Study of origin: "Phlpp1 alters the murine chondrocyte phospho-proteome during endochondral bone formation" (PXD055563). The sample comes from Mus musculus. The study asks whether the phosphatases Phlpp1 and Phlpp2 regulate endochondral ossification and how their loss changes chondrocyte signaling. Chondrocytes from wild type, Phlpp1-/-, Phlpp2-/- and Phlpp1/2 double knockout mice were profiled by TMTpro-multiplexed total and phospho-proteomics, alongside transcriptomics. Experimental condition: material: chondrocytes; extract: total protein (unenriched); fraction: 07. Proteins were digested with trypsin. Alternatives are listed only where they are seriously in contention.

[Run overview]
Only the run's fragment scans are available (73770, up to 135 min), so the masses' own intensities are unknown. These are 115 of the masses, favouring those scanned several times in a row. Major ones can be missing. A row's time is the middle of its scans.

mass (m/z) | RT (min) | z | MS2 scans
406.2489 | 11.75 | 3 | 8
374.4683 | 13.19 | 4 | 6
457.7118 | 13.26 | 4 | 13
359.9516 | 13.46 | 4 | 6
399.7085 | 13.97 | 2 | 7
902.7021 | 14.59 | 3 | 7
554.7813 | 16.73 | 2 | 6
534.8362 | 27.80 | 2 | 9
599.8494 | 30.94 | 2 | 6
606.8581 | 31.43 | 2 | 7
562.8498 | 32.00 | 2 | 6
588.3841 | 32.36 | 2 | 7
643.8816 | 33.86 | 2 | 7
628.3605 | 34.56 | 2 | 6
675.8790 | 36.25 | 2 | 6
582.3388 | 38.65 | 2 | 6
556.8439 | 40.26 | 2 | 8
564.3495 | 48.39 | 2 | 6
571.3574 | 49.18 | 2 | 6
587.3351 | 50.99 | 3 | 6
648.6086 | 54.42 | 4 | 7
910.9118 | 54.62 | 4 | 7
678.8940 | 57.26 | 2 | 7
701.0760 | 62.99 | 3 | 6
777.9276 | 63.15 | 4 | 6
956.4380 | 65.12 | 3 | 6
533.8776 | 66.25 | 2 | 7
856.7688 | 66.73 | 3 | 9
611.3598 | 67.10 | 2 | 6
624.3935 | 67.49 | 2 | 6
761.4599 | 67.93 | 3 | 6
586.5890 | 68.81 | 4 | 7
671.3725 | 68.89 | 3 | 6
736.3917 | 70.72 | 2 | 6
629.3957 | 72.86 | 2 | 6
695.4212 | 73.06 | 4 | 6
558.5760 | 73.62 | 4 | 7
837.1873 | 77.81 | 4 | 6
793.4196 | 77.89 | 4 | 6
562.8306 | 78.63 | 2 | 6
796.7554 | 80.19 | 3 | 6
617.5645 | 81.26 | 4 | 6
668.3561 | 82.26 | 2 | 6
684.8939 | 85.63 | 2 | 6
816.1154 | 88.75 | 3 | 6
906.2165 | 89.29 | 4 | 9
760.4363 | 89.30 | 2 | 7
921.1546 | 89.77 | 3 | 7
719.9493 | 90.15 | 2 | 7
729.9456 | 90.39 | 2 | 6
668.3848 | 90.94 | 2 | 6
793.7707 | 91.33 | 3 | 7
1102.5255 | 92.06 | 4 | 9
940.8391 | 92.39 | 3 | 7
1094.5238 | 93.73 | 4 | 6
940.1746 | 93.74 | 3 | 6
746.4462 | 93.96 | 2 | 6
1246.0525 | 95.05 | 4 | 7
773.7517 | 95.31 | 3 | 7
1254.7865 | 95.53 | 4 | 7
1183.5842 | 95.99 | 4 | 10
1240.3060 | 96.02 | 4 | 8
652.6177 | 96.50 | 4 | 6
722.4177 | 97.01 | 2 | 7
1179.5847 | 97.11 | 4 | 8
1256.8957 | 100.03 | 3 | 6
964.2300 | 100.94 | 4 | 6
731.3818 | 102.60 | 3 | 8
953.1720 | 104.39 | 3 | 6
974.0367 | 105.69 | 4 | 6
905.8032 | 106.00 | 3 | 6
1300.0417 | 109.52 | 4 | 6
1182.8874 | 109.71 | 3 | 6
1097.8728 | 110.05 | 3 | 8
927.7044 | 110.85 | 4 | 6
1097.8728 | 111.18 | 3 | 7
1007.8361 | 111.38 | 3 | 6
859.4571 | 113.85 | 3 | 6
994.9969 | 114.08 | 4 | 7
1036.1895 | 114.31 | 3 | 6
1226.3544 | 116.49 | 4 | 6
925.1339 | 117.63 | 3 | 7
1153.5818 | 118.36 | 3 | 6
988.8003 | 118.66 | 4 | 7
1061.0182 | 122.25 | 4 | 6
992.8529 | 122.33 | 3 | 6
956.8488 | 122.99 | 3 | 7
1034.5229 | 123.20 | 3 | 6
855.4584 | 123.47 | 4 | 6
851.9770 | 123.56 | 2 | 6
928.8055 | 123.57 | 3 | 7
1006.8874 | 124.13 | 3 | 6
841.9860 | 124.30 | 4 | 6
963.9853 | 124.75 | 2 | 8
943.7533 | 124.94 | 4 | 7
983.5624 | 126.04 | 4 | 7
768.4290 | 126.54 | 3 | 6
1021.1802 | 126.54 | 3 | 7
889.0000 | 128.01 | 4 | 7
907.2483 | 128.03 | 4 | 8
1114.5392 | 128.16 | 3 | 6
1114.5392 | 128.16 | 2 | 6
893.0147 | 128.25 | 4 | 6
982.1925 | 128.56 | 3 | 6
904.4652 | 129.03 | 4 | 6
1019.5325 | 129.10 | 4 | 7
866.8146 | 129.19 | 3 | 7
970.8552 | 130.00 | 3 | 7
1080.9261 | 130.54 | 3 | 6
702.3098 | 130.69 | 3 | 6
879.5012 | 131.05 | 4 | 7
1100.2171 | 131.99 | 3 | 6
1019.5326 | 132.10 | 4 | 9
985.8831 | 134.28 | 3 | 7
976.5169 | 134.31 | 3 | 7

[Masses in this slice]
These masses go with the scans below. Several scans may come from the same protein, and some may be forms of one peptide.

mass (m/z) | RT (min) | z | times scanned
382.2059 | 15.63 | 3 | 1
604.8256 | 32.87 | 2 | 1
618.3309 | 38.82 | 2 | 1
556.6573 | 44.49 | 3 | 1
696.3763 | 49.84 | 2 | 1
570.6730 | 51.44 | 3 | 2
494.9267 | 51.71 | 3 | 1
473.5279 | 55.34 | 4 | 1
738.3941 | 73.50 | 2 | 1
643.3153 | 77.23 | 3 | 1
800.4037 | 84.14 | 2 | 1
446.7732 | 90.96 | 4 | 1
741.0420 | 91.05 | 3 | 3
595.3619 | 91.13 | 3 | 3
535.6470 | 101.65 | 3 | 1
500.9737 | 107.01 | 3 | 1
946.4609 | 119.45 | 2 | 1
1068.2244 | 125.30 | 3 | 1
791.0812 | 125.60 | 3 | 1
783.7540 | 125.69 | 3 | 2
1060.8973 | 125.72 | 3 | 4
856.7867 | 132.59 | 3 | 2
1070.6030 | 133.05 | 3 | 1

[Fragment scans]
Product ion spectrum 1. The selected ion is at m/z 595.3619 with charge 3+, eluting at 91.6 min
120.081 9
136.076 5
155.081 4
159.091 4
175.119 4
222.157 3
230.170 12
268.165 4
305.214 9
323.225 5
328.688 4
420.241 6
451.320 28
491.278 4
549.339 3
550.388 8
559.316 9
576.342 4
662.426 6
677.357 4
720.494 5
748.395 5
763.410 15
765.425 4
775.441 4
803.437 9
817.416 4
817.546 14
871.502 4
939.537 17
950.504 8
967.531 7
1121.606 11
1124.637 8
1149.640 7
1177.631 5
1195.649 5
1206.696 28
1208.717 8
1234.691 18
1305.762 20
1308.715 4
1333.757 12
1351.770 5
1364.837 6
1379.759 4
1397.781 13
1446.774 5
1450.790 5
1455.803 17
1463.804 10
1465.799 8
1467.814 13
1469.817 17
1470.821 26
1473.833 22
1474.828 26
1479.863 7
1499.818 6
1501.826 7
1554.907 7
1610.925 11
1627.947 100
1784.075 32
Top candidate: [TMTpro]-DRPFFPGLVK[TMTpro]
Confidence in the match: 0.99
Alternative assignments: none found
Peak annotations: 120.081 (imm(F)), 268.165 (internal-PGL), 305.214 (intact tag), 328.688 (b3-NH3 2+), 420.241 (b1), 451.320 (y1), 550.388 (y2), 559.316 (b2-NH3), 576.342 (b2), 720.494 (y4), 803.437 (b4-NH3), 817.546 (y5), 939.537 (a5), 950.504 (b5-NH3), 967.531 (b5), 1121.606 (b7), 1206.696 (a8), 1234.691 (b8), 1305.762 (a9), 1333.757 (b9), 1364.837 (y9), 1784.075 (prec)

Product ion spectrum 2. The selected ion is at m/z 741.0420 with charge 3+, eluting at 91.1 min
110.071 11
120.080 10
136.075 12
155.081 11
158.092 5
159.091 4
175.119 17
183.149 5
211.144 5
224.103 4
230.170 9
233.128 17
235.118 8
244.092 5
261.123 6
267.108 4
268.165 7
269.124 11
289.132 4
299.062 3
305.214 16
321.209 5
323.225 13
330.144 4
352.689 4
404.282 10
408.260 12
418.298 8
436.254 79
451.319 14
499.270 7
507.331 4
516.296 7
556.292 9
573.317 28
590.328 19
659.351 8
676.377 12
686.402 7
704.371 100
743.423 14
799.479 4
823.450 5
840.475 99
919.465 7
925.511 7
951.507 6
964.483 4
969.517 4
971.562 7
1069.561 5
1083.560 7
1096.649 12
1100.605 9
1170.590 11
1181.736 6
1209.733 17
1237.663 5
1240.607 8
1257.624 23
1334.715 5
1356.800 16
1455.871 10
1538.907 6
Top candidate: [TMTpro]-MPGNPYSSNEPGIGPLMR
Confidence in the match: 0.99
Alternative assignments: none found
Peak annotations: 136.075 (imm(Y)), 155.081 (internal-PG), 158.092 (y1-NH3), 175.119 (y1), 183.149 (internal-PL-CO), 211.144 (internal-PL), 233.128 (internal-PY-CO), 244.092 (internal-NE), 261.123 (internal-PY), 268.165 (internal-PGI), 269.124 (internal-PGN), 289.132 (y2-NH3), 305.214 (intact tag), 408.260 (a1), 436.254 (b1), 499.270 (y4-NH3), 516.296 (y4), 556.292 (y5-NH3), 573.317 (y5), 590.328 (b3), 676.377 (a4), 686.402 (y6), 704.371 (b4), 743.423 (y7), 823.450 (y8-NH3), 840.475 (y8), 951.507 (y9-H2O), 964.483 (b6), 969.517 (y9), 1083.560 (y10), 1170.590 (y11), 1240.607 (y12-NH3), 1257.624 (y12)

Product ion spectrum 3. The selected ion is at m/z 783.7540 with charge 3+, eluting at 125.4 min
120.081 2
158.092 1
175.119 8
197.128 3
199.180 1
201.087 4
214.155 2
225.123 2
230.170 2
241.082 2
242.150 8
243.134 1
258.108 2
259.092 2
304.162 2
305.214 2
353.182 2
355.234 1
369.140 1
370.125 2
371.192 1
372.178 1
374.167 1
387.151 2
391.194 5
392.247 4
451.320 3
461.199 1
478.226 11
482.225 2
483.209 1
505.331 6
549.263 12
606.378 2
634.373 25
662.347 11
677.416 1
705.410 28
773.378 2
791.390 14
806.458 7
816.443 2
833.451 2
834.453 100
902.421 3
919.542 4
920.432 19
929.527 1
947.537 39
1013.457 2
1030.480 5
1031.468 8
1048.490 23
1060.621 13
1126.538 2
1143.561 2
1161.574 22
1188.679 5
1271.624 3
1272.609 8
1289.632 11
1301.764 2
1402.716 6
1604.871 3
Top candidate: [TMTpro]-SLEAEILQLQEELASSER
Confidence in the match: 0.99
Alternative assignments: none found
Peak annotations: 158.092 (y1-NH3), 175.119 (y1), 201.087 (internal-EA), 214.155 (internal-LQ-CO), 225.123 (internal-LE-H2O), 241.082 (internal-EE-H2O), 242.150 (internal-LQ), 243.134 (internal-LE), 258.108 (internal-QE), 259.092 (internal-EE), 304.162 (y2), 305.214 (intact tag), 353.182 (internal-LQE-H2O), 355.234 (internal-ILQ), 369.140 (internal-QEE-H2O), 371.192 (internal-LQE), 372.178 (internal-EEL), 374.167 (y3-NH3), 387.151 (internal-QEE), 391.194 (y3), 392.247 (b1), 461.199 (y4-NH3), 478.226 (y4), 505.331 (b2), 549.263 (y5), 606.378 (a3), 634.373 (b3), 662.347 (y6), 677.416 (a4), 705.410 (b4), 773.378 (y7-H2O), 791.390 (y7), 806.458 (a5), 816.443 (b5-H2O), 834.453 (b5), 902.421 (y8-H2O), 919.542 (a6), 920.432 (y8), 929.527 (b6-H2O), 947.537 (b6), 1030.480 (y9-H2O), 1031.468 (y9-NH3), 1048.490 (y9), 1060.621 (b7), 1143.561 (y10-H2O), 1161.574 (y10), 1188.679 (b8), 1271.624 (y11-H2O), 1272.609 (y11-NH3), 1289.632 (y11), 1301.764 (b9), 1402.716 (y12)

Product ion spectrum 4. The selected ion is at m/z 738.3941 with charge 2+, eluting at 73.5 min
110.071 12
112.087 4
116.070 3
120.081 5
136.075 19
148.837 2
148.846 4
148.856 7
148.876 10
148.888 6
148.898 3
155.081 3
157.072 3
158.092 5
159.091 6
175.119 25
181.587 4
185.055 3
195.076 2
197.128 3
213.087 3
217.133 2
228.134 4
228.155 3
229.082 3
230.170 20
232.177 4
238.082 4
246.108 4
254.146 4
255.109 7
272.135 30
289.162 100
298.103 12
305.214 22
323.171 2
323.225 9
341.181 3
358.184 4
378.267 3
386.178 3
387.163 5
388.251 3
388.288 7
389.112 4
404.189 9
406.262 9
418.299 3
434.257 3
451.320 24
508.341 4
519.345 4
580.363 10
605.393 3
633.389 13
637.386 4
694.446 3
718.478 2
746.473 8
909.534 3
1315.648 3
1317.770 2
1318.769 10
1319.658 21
Top candidate: [TMTpro]-TINLYYN[Deamidated]NR
Confidence in the match: 0.99
Alternative assignments: none found
Peak annotations: 112.087 (imm(R-NH3)), 136.075 (imm(Y)), 158.092 (y1-NH3), 175.119 (y1), 228.134 (internal-IN), 272.135 (y2-NH3), 289.162 (y2), 305.214 (intact tag), 378.267 (a1), 386.178 (y3-H2O), 387.163 (y3-NH3), 404.189 (y3), 406.262 (b1), 519.345 (b2), 605.393 (a3), 633.389 (b3), 718.478 (a4), 746.473 (b4), 909.534 (b5)

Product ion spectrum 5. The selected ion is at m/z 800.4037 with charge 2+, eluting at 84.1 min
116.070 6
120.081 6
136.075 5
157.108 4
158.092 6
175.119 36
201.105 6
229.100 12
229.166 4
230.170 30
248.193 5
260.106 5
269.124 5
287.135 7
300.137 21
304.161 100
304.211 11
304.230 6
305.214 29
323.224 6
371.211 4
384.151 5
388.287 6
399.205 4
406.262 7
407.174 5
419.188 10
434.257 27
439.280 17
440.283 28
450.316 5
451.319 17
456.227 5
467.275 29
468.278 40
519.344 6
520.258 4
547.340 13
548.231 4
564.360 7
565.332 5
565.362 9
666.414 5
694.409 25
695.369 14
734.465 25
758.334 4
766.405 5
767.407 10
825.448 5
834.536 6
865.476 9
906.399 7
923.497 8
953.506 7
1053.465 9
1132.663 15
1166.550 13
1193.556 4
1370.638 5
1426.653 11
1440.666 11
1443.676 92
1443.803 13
Top candidate: [TMTpro]-EIFMQVEDER
Confidence in the match: 0.99
Alternative assignments: none found
Peak annotations: 120.081 (imm(F)), 157.108 (y1-H2O), 158.092 (y1-NH3), 175.119 (y1), 287.135 (y2-NH3), 304.161 (y2), 305.214 (intact tag), 406.262 (a1), 407.174 (internal-FMQ), 419.188 (y3), 434.257 (b1), 519.344 (a2), 520.258 (internal-IFMQ), 547.340 (b2), 548.231 (y4), 666.414 (a3), 694.409 (b3), 758.334 (y6-NH3), 825.448 (b4), 906.399 (y7), 953.506 (b5), 1053.465 (y8), 1166.550 (y9)

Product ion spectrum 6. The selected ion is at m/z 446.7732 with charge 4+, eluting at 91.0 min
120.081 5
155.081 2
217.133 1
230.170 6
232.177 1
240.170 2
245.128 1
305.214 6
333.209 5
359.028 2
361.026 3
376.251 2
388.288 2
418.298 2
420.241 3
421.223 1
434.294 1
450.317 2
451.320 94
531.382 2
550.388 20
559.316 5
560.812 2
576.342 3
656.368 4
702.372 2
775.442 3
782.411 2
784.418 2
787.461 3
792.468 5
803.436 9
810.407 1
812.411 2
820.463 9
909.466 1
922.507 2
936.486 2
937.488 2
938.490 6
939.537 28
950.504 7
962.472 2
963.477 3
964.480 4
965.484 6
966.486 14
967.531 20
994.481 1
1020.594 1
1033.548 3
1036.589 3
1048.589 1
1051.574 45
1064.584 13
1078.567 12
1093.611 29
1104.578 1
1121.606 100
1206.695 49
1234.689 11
The same neutral mass as scan 1, at another charge. The peaks in common include that scan's b1, b2, b5, b7, b8, y1 and y2.
Top candidate: [TMTpro]-DRPFFPGLVK[TMTpro]
Confidence in the match: 0.99
Alternative assignments: none found
Peak annotations: 120.081 (imm(F)), 155.081 (internal-PG), 217.133 (internal-PF-CO), 245.128 (internal-PF), 305.214 (intact tag), 420.241 (b1), 434.294 (y1-NH3), 451.320 (y1), 550.388 (y2), 559.316 (b2-NH3), 576.342 (b2), 656.368 (b3-NH3), 792.468 (a4), 803.436 (b4-NH3), 820.463 (b4), 939.537 (a5), 950.504 (b5-NH3), 967.531 (b5), 1036.589 (a6), 1064.584 (b6), 1093.611 (a7), 1104.578 (b7-NH3), 1121.606 (b7), 1206.695 (a8), 1234.689 (b8)

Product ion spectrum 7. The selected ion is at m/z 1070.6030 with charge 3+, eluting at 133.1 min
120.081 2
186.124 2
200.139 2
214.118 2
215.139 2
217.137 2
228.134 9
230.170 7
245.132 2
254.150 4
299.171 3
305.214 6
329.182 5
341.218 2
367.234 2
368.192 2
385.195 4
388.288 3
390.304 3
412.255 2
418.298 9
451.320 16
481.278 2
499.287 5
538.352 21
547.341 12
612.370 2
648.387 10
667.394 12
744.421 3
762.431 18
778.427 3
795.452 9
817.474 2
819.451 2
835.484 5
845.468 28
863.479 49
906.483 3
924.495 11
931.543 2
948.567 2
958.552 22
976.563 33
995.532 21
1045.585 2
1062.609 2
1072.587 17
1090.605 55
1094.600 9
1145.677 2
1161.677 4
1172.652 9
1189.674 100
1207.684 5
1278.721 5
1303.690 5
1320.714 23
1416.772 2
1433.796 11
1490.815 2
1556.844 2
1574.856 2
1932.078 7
Top candidate: [TMTpro]-LETNTLNVMLGTLNLALVAEQESK[TMTpro]
Confidence in the match: 0.99
Alternative assignments: none found
Peak annotations: 186.124 (internal-NV-CO), 200.139 (internal-LN-CO), 214.118 (internal-NV), 215.139 (internal-TL), 217.137 (internal-ML-CO), 228.134 (internal-LN), 245.132 (internal-ML), 299.171 (internal-NLA), 305.214 (intact tag), 329.182 (internal-NTL), 341.218 (internal-LNL), 390.304 (a1), 412.255 (internal-LNLA), 418.298 (b1), 451.320 (y1), 538.352 (y2), 547.341 (b2), 648.387 (b3), 667.394 (y3), 744.421 (b4-H2O), 762.431 (b4), 778.427 (y4-NH3), 795.452 (y4), 835.484 (a5), 845.468 (b5-H2O), 863.479 (b5), 906.483 (y5-H2O), 924.495 (y5), 948.567 (a6), 958.552 (b6-H2O), 976.563 (b6), 995.532 (y6), 1062.609 (a7), 1072.587 (b7-H2O), 1090.605 (b7), 1094.600 (y7), 1161.677 (a8), 1172.652 (b8-NH3), 1189.674 (b8), 1207.684 (y8), 1278.721 (y9), 1303.690 (b9-NH3), 1320.714 (b9), 1416.772 (b10-NH3), 1433.796 (b10), 1490.815 (b11), 1932.078 (b15)

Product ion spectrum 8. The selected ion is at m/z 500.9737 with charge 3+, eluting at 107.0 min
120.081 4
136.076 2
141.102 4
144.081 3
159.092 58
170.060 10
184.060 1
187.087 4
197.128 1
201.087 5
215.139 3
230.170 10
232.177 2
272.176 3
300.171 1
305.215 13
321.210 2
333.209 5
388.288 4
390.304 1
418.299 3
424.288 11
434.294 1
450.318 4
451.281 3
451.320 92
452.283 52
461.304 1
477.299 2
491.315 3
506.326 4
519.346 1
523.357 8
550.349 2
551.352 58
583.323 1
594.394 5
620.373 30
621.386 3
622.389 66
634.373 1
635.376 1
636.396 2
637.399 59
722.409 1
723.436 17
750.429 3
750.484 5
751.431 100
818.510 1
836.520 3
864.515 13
Top candidate: [TMTpro]-FVAELWK[TMTpro]
Confidence in the match: 0.99
Alternative assignments: none found
Peak annotations: 120.081 (imm(F)), 159.092 (imm(W)), 201.087 (internal-AE), 272.176 (internal-LW-CO), 300.171 (internal-LW), 305.215 (intact tag), 424.288 (a1), 434.294 (y1-NH3), 451.320 (y1), 452.283 (b1), 523.357 (a2), 551.352 (b2), 594.394 (a3), 620.373 (y2-NH3), 622.389 (b3), 637.399 (y2), 723.436 (a4), 750.484 (y3), 751.431 (b4), 836.520 (a5), 864.515 (b5)

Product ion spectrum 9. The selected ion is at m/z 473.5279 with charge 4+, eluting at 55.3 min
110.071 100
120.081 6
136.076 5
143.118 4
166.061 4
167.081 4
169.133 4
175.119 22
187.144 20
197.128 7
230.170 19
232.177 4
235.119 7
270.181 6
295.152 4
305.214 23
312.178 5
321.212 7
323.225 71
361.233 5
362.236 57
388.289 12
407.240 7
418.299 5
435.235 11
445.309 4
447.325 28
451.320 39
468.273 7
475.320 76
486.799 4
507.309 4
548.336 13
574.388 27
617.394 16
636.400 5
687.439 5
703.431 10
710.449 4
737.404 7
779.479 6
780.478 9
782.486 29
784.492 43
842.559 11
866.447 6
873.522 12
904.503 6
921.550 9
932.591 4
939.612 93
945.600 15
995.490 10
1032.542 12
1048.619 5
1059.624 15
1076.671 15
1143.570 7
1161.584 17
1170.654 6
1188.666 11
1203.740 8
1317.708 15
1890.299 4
Top candidate: no peptide assigned

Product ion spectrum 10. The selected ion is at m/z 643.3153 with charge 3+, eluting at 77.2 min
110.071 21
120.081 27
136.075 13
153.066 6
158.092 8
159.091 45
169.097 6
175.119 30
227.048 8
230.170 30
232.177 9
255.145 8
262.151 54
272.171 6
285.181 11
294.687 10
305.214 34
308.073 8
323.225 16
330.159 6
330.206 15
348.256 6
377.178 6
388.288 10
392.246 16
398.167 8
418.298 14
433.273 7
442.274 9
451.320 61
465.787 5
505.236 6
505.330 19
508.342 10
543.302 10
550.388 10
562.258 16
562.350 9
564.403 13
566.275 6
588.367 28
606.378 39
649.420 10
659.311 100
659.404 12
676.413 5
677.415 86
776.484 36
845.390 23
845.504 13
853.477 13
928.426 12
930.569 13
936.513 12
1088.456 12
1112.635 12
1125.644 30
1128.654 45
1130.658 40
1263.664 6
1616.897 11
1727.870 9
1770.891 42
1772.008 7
Top candidate: [TMTpro]-SLTAVC[Carbamidomethyl]M[Oxidation]WPGQDSR
Confidence in the match: 0.99
Alternative assignments: none found
Peak annotations: 158.092 (y1-NH3), 159.091 (imm(W)), 175.119 (y1), 262.151 (y2), 305.214 (intact tag), 308.073 (internal-C[Carbamidomethyl]M[Oxidation]), 330.159 (y6 2+), 377.178 (y3), 392.246 (b1), 398.167 (internal-PGQD), 505.236 (y4), 505.330 (b2), 562.258 (y5), 588.367 (b3-H2O), 606.378 (b3), 649.420 (a4), 659.311 (y6), 659.404 (b4-H2O), 677.415 (b4), 776.484 (b5), 845.390 (y7), 928.426 (y8-CH4SO), 936.513 (b6), 1088.456 (y9-CH4SO)

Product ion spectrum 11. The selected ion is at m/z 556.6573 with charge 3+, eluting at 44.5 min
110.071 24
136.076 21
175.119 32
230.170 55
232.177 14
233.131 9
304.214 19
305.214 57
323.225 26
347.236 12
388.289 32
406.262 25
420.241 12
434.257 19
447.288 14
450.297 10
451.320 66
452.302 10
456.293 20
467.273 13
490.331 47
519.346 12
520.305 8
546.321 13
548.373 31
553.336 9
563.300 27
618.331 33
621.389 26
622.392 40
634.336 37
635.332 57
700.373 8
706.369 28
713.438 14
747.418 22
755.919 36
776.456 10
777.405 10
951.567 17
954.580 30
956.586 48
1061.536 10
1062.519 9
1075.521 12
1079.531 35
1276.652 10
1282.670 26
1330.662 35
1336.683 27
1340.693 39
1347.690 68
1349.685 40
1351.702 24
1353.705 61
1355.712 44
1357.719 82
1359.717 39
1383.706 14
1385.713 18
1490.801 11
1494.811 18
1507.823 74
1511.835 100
Top candidate: [TMTpro]-EEALQADRK[TMTpro]
Confidence in the match: 0.90
Alternative assignments: none found
Peak annotations: 304.214 (y2 2+), 305.214 (intact tag), 406.262 (a1), 434.257 (b1), 451.320 (y1), 553.336 (y7 2+), 563.300 (b2), 634.336 (b3), 747.418 (b4), 776.456 (y4-NH3), 1061.536 (b7)

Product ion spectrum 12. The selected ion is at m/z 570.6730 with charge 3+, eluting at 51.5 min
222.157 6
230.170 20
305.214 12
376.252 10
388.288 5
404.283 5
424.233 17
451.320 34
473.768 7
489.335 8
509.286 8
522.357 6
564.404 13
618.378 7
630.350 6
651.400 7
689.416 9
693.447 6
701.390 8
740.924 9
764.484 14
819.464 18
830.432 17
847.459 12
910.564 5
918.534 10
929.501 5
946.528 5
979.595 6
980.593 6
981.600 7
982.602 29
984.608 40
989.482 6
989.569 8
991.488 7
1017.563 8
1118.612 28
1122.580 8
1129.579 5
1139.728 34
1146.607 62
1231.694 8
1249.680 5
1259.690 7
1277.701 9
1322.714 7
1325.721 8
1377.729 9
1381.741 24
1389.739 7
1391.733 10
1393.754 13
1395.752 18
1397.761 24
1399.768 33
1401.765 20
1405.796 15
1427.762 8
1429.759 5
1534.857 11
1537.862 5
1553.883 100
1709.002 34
Top candidate: [TMTpro]-REQEVAELK[TMTpro]
Confidence in the match: 0.99
Alternative assignments: none found
Peak annotations: 305.214 (intact tag), 424.233 (b4 2+), 451.320 (y1), 473.768 (b5 2+), 509.286 (b6 2+), 564.404 (y2), 630.350 (b8 2+), 693.447 (y3), 701.390 (b3-NH3), 764.484 (y4), 819.464 (a4), 830.432 (b4-NH3), 847.459 (b4), 918.534 (a5), 929.501 (b5-NH3), 946.528 (b5), 989.569 (a6), 1017.563 (b6), 1118.612 (a7), 1129.579 (b7-NH3), 1146.607 (b7), 1231.694 (y8-H2O), 1259.690 (b8)

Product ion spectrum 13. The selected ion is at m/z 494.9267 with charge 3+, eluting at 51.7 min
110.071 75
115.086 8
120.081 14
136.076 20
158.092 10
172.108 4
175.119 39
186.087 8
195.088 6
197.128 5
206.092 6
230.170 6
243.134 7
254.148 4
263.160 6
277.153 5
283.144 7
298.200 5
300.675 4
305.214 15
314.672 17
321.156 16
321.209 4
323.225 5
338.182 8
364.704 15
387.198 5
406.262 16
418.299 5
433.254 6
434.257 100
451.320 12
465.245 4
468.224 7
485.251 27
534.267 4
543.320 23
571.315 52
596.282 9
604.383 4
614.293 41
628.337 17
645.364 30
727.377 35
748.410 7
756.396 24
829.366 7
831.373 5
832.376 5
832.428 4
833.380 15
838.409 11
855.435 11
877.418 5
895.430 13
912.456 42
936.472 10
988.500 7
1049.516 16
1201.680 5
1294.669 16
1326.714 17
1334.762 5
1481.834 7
Top candidate: [TMTpro]-EHGQIEFYR
Confidence in the match: 0.99
Alternative assignments: none found
Peak annotations: 110.071 (imm(H)), 120.081 (imm(F)), 136.076 (imm(Y)), 158.092 (y1-NH3), 175.119 (y1), 186.087 (internal-GQ), 195.088 (internal-HG), 243.134 (internal-IE), 277.153 (b2-H2O 2+), 305.214 (intact tag), 314.672 (b3 2+), 321.156 (y2-NH3), 338.182 (y2), 406.262 (a1), 434.257 (b1), 468.224 (y3-NH3), 485.251 (y3), 543.320 (a2), 571.315 (b2), 596.282 (y4-H2O), 614.293 (y4), 628.337 (b3), 727.377 (y5), 756.396 (b4), 838.409 (y6-NH3), 855.435 (y6), 895.430 (y7-NH3), 912.456 (y7), 1049.516 (y8)

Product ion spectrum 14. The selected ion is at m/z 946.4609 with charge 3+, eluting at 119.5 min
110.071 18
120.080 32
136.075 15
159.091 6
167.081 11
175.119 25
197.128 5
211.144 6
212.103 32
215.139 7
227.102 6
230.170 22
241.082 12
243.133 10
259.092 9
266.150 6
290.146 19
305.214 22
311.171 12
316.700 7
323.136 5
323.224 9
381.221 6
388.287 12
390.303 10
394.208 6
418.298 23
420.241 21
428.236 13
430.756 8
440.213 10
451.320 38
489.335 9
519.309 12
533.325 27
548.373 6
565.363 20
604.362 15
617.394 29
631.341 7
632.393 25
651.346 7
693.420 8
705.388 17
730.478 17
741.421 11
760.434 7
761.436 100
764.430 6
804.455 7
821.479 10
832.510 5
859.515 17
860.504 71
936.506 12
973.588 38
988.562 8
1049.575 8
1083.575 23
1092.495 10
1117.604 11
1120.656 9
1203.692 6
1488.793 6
Top candidate: [TMTpro]-IAQLEEELEEEQSNMELLN[Deamidated]DR
Confidence in the match: 0.95
Alternative assignments: none found
Peak annotations: 175.119 (y1), 290.146 (y2), 305.214 (intact tag), 390.303 (a1), 418.298 (b1), 489.335 (b2), 617.394 (b3), 631.341 (y5), 730.478 (b4), 859.515 (b5), 988.562 (b6), 1092.495 (y9), 1117.604 (b7)

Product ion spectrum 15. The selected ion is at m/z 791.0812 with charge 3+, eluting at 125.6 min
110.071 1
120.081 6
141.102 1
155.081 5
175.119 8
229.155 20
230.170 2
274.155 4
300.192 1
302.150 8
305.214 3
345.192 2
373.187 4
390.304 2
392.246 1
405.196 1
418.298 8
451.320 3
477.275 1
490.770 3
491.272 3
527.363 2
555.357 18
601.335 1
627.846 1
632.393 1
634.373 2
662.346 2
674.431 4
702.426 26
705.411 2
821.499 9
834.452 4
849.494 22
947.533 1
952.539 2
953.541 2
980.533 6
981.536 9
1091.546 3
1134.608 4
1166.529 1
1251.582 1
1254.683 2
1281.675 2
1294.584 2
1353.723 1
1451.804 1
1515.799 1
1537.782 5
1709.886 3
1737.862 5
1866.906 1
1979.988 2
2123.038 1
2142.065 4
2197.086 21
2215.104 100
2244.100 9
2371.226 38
Top candidate: [TMTpro]-SLEAEILQLQEELASSER, carrying a sodium ion in place of a proton (+21.982 Da) at an undetermined site
Confidence in the match: 0.40
Alternative assignments: none found
Peak annotations: 175.119 (y1), 305.214 (intact tag), 373.187 (y3-H2O), 392.246 (b1), 634.373 (b3), 662.346 (y6), 705.411 (b4), 834.452 (b5), 947.533 (b6), 1166.529 (y10-NH3), 1294.584 (y11-NH3), 1537.782 (y13), 1709.886 (b12), 1737.862 (y15), 1866.906 (y16), 1979.988 (y17), 2371.226 (prec)

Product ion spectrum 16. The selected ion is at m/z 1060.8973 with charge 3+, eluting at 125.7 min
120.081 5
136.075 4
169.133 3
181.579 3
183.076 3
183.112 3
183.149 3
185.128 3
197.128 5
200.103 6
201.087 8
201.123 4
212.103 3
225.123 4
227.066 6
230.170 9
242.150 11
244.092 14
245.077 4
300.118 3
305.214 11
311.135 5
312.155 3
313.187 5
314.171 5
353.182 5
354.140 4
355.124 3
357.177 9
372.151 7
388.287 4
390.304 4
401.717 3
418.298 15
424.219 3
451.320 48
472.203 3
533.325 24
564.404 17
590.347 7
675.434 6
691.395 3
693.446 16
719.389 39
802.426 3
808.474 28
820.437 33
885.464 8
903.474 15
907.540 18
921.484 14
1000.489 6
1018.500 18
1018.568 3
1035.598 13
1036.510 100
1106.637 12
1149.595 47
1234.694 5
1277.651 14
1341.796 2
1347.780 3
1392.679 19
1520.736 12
Top candidate: [TMTpro]-LDGETTDLQDQIAELQAQVDELK[TMTpro]
Confidence in the match: 0.99
Alternative assignments: none found
Peak annotations: 183.076 (internal-AE-H2O), 185.128 (internal-IA), 200.103 (internal-QA), 201.087 (internal-AE), 227.066 (internal-DE-H2O), 242.150 (internal-LQ), 244.092 (internal-QD), 245.077 (internal-DE), 305.214 (intact tag), 313.187 (internal-QIA), 314.171 (internal-IAE), 357.177 (internal-DLQ), 372.151 (internal-QDQ), 390.304 (a1), 418.298 (b1), 451.320 (y1), 472.203 (internal-DLQD), 533.325 (b2), 564.404 (y2), 590.347 (b3), 675.434 (y3-H2O), 691.395 (a4), 693.446 (y3), 719.389 (b4), 802.426 (b5-H2O), 808.474 (y4), 820.437 (b5), 903.474 (b6-H2O), 907.540 (y5), 921.484 (b6), 1018.500 (b7-H2O), 1018.568 (y6-NH3), 1035.598 (y6), 1036.510 (b7), 1106.637 (y7), 1149.595 (b8), 1234.694 (y8), 1277.651 (b9), 1347.780 (y9), 1392.679 (b10), 1520.736 (b11)

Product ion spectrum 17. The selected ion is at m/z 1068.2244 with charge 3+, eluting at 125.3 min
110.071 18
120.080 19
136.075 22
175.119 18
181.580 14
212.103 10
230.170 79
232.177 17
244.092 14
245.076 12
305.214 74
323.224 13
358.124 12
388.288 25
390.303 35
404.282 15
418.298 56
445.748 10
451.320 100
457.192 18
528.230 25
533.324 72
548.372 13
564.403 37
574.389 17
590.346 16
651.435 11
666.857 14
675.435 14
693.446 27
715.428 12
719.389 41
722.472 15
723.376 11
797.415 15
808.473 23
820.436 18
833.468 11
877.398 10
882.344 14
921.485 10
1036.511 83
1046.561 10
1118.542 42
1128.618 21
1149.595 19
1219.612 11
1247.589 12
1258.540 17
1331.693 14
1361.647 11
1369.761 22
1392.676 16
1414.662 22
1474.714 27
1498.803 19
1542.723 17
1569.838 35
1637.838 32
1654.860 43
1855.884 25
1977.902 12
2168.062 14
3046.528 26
Top candidate: unassigned

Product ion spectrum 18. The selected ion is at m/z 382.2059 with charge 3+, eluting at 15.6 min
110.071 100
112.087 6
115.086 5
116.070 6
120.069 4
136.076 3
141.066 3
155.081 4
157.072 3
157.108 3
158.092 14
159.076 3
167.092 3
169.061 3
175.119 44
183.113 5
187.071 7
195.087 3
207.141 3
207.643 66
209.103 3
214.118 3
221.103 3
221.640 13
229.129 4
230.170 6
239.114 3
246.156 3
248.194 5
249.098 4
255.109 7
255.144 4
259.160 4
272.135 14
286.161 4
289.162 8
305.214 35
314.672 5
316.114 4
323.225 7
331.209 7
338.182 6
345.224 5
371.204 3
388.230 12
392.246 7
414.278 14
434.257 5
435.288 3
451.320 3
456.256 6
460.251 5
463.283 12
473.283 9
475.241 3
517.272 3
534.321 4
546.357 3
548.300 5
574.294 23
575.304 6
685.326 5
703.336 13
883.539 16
Top candidate: [TMTpro]-HEGEVNR
Confidence in the match: 0.99
Alternative assignments: none found
Peak annotations: 110.071 (imm(H)), 112.087 (imm(R-NH3)), 157.108 (y1-H2O), 158.092 (y1-NH3), 159.076 (internal-EG-CO), 169.061 (internal-EG-H2O), 175.119 (y1), 187.071 (internal-EG), 214.118 (internal-VN), 221.640 (b1 2+), 272.135 (y2-NH3), 286.161 (b2 2+), 289.162 (y2), 305.214 (intact tag), 314.672 (b3 2+), 316.114 (internal-EGE), 371.204 (y3-NH3), 388.230 (y3), 414.278 (a1), 517.272 (y4), 574.294 (y5), 685.326 (y6-H2O), 703.336 (y6)

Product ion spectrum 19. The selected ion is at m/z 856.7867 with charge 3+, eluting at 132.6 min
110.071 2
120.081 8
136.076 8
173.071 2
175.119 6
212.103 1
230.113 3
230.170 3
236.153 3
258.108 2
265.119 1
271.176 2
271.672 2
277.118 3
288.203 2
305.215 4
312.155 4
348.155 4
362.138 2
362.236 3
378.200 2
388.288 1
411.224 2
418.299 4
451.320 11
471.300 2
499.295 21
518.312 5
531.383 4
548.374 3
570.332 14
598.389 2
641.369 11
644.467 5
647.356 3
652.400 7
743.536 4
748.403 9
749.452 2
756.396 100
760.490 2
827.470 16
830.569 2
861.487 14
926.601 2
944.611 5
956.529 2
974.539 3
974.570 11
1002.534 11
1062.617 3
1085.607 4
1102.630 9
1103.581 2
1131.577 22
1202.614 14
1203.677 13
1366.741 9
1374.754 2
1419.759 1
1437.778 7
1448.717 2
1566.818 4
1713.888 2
Top candidate: [TMTpro]-GHAADVFEAYTQLLTEMVLR
Confidence in the match: 0.99
Alternative assignments: none found
Peak annotations: 110.071 (imm(H)), 120.081 (imm(F)), 136.076 (imm(Y)), 175.119 (y1), 212.103 (internal-TQ-H2O), 230.113 (internal-TQ), 258.108 (internal-AAD), 265.119 (internal-YT), 271.176 (y2-NH3), 277.118 (internal-FE), 288.203 (y2), 305.215 (intact tag), 348.155 (internal-FEA), 362.138 (internal-TEM), 362.236 (b1), 471.300 (a2), 499.295 (b2), 518.312 (y4), 570.332 (b3), 641.369 (b4), 647.356 (y5), 748.403 (y6), 756.396 (b5), 861.487 (y7), 974.539 (a7), 974.570 (y8), 1002.534 (b7), 1085.607 (y9-NH3), 1102.630 (y9), 1103.581 (a8), 1131.577 (b8), 1202.614 (b9), 1203.677 (y10), 1366.741 (y11), 1419.759 (y12-H2O), 1437.778 (y12), 1448.717 (b11-H2O), 1566.818 (y13), 1713.888 (y14)

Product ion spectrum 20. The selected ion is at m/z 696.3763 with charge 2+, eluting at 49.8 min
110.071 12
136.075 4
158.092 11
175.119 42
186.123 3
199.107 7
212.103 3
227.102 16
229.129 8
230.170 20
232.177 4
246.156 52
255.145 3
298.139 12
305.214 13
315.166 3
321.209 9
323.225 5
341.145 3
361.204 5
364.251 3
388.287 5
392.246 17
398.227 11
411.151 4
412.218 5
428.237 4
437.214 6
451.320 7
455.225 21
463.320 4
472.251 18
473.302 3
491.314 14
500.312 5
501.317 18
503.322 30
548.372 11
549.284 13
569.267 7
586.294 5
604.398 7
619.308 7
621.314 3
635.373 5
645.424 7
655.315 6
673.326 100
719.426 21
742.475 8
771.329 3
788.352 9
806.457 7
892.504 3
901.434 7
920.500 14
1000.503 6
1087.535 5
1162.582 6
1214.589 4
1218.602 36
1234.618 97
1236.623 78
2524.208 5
Top candidate: [TMTpro]-SVLDSNPEAR
Confidence in the match: 0.99
Alternative assignments: none found
Peak annotations: 158.092 (y1-NH3), 175.119 (y1), 199.107 (internal-PE-CO), 212.103 (internal-NP), 227.102 (internal-PE), 229.129 (y2-NH3), 246.156 (y2), 298.139 (internal-PEA), 305.214 (intact tag), 341.145 (internal-NPE), 364.251 (a1), 392.246 (b1), 455.225 (y4-NH3), 463.320 (a2), 472.251 (y4), 473.302 (b2-H2O), 491.314 (b2), 569.267 (y5-NH3), 586.294 (y5), 604.398 (b3), 655.315 (y6-H2O), 673.326 (y6), 719.426 (b4), 771.329 (y7-NH3), 788.352 (y7), 806.457 (b5), 892.504 (a6), 901.434 (y8), 920.500 (b6), 1000.503 (y9)

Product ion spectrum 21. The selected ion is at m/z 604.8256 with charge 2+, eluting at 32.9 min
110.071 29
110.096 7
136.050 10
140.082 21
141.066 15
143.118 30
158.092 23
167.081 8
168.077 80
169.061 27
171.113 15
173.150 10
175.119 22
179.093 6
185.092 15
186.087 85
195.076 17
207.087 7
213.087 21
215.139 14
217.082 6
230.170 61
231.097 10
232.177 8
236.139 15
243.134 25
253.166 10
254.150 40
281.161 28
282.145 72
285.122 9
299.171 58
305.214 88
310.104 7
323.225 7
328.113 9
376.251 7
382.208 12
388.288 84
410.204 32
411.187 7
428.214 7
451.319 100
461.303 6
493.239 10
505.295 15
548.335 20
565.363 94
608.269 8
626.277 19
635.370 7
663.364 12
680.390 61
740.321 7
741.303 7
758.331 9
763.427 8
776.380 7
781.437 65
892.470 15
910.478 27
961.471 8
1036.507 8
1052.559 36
Top candidate: QGLETDNK[TMTpro]
Confidence in the match: 0.99
Alternative assignments: none found
Peak annotations: 143.118 (internal-GL-CO), 158.092 (a2), 168.077 (b2-H2O), 169.061 (b2-NH3), 171.113 (internal-GL), 186.087 (b2), 213.087 (internal-ET-H2O), 215.139 (internal-LE-CO), 217.082 (internal-TD), 231.097 (internal-ET), 243.134 (internal-LE), 281.161 (b3-H2O), 282.145 (b3-NH3), 299.171 (b3), 305.214 (intact tag), 410.204 (b4-H2O), 411.187 (b4-NH3), 428.214 (b4), 451.319 (y1), 548.335 (y2-NH3), 565.363 (y2), 626.277 (b6-H2O), 663.364 (y3-NH3), 680.390 (y3), 740.321 (b7-H2O), 741.303 (b7-NH3), 758.331 (b7), 763.427 (y4-H2O), 781.437 (y4), 892.470 (y5-H2O), 910.478 (y5)

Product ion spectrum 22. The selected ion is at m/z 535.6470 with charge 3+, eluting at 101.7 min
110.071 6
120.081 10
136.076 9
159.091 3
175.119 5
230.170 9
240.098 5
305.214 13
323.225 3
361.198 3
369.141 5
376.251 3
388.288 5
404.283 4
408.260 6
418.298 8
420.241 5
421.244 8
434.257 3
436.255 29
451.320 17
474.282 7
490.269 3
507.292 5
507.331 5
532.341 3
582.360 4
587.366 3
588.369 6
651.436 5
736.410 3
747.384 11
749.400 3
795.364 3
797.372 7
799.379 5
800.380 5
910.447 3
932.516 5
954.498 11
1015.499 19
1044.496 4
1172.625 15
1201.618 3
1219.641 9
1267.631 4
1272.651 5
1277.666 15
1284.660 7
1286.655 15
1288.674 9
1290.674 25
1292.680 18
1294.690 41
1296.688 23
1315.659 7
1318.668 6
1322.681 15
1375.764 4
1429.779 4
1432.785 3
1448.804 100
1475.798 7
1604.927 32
Top candidate: [TMTpro]-LNVWDLSK[TMTpro] + a sodium ion in place of a proton (+21.982 Da) (site open)
Confidence in the match: 0.35
Alternative assignments: none found
Peak annotations: 159.091 (imm(W)), 305.214 (intact tag), 418.298 (b1), 451.320 (y1), 532.341 (b2), 651.436 (y3), 954.498 (b5), 1604.927 (prec)

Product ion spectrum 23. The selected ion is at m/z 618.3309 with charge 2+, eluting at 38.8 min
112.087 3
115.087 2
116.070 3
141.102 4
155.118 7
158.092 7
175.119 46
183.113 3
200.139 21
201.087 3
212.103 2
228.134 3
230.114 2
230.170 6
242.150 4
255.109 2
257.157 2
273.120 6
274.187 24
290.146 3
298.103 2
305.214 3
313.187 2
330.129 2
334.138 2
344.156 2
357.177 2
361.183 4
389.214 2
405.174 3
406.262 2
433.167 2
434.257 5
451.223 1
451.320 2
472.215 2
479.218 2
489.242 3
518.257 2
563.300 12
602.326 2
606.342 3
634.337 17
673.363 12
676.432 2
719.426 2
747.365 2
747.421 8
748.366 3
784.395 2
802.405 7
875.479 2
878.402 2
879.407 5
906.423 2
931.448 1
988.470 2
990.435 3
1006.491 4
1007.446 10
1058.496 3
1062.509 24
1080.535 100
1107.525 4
Relative to scan 11, the neutral mass is about 432.30 Da lighter. The peaks in common include scan 11's b1, b2, b3 and b4.
Top candidate: [TMTpro]-EEALQADR
Confidence in the match: 0.99
Alternative assignments: none found
Peak annotations: 112.087 (imm(R-NH3)), 158.092 (y1-NH3), 175.119 (y1), 273.120 (y2-NH3), 290.146 (y2), 305.214 (intact tag), 313.187 (internal-ALQ), 344.156 (y3-NH3), 361.183 (y3), 406.262 (a1), 434.257 (b1), 472.215 (y4-NH3), 489.242 (y4), 563.300 (b2), 602.326 (y5), 606.342 (a3), 634.337 (b3), 673.363 (y6), 719.426 (a4), 747.421 (b4), 784.395 (y7-H2O), 802.405 (y7), 875.479 (b5)

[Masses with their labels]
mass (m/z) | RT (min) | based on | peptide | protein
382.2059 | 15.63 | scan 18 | [TMTpro]-HEGEVNR | Rbbp7 (or a close relative)
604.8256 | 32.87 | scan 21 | QGLETDNK[TMTpro] | Myh10
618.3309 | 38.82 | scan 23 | [TMTpro]-EEALQADR | Ubr4
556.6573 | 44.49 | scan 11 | [TMTpro]-EEALQADRK[TMTpro] | Ubr4
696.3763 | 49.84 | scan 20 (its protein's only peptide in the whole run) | [TMTpro]-SVLDSNPEAR | Meak7 (rests on one peptide)
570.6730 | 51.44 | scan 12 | [TMTpro]-REQEVAELK[TMTpro] | Myh10
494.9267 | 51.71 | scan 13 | [TMTpro]-EHGQIEFYR | Vps36
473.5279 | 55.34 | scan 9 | unknown | -
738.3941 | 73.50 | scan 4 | [TMTpro]-TINLYYN[Deamidated]NR | Ubr4
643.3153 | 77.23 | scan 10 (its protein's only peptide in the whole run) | [TMTpro]-SLTAVC[Carbamidomethyl]M[Oxidation]WPGQDSR | Slc29a1 (rests on one peptide)
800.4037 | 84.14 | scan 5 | [TMTpro]-EIFMQVEDER | Myh10
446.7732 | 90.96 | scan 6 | [TMTpro]-DRPFFPGLVK[TMTpro] | Nme2
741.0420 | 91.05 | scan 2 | [TMTpro]-MPGNPYSSNEPGIGPLMR | Ubr4
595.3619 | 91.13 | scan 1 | [TMTpro]-DRPFFPGLVK[TMTpro] | Nme2
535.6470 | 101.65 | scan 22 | [TMTpro]-LNVWDLSK[TMTpro] with a sodium ion in place of a proton (+21.982 Da); the site is not settled (only a guess) | Rbbp7 (or a close relative), if the peptide is right
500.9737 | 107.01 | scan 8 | [TMTpro]-FVAELWK[TMTpro] | Myh10
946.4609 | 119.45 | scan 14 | [TMTpro]-IAQLEEELEEEQSNMELLN[Deamidated]DR | Myh10
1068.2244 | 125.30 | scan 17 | unknown | -
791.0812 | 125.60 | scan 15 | [TMTpro]-SLEAEILQLQEELASSER + a sodium ion in place of a proton (+21.982 Da) (site open) (only a guess) | Myh10, if the peptide is right
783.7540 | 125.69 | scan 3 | [TMTpro]-SLEAEILQLQEELASSER | Myh10
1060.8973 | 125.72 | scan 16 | [TMTpro]-LDGETTDLQDQIAELQAQVDELK[TMTpro] | Myh10
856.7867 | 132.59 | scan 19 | [TMTpro]-GHAADVFEAYTQLLTEMVLR | Ubr4
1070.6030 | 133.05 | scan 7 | [TMTpro]-LETNTLNVMLGTLNLALVAEQESK[TMTpro] | Ubr4

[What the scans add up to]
- Scans 2, 4, 7, 11, 19 and 23: 6 peptides of E3 ubiquitin-protein ligase UBR4 (Ubr4, A2AN08). These scans cover residues 2390-2398, 3144-3163, 3586-3594, 4364-4381 and 4525-4548 of its 5180 residues.
- Scans 3, 5, 8, 12, 14, 16 and 21: 7 peptides of Myosin-10 (Myh10, Q61879). These scans cover residues 614-620, 1060-1082, 1172-1180, 1227-1234, 1684-1701, 1738-1758 and 1853-1862 of its 1976 residues. Scan 15 may belong here too.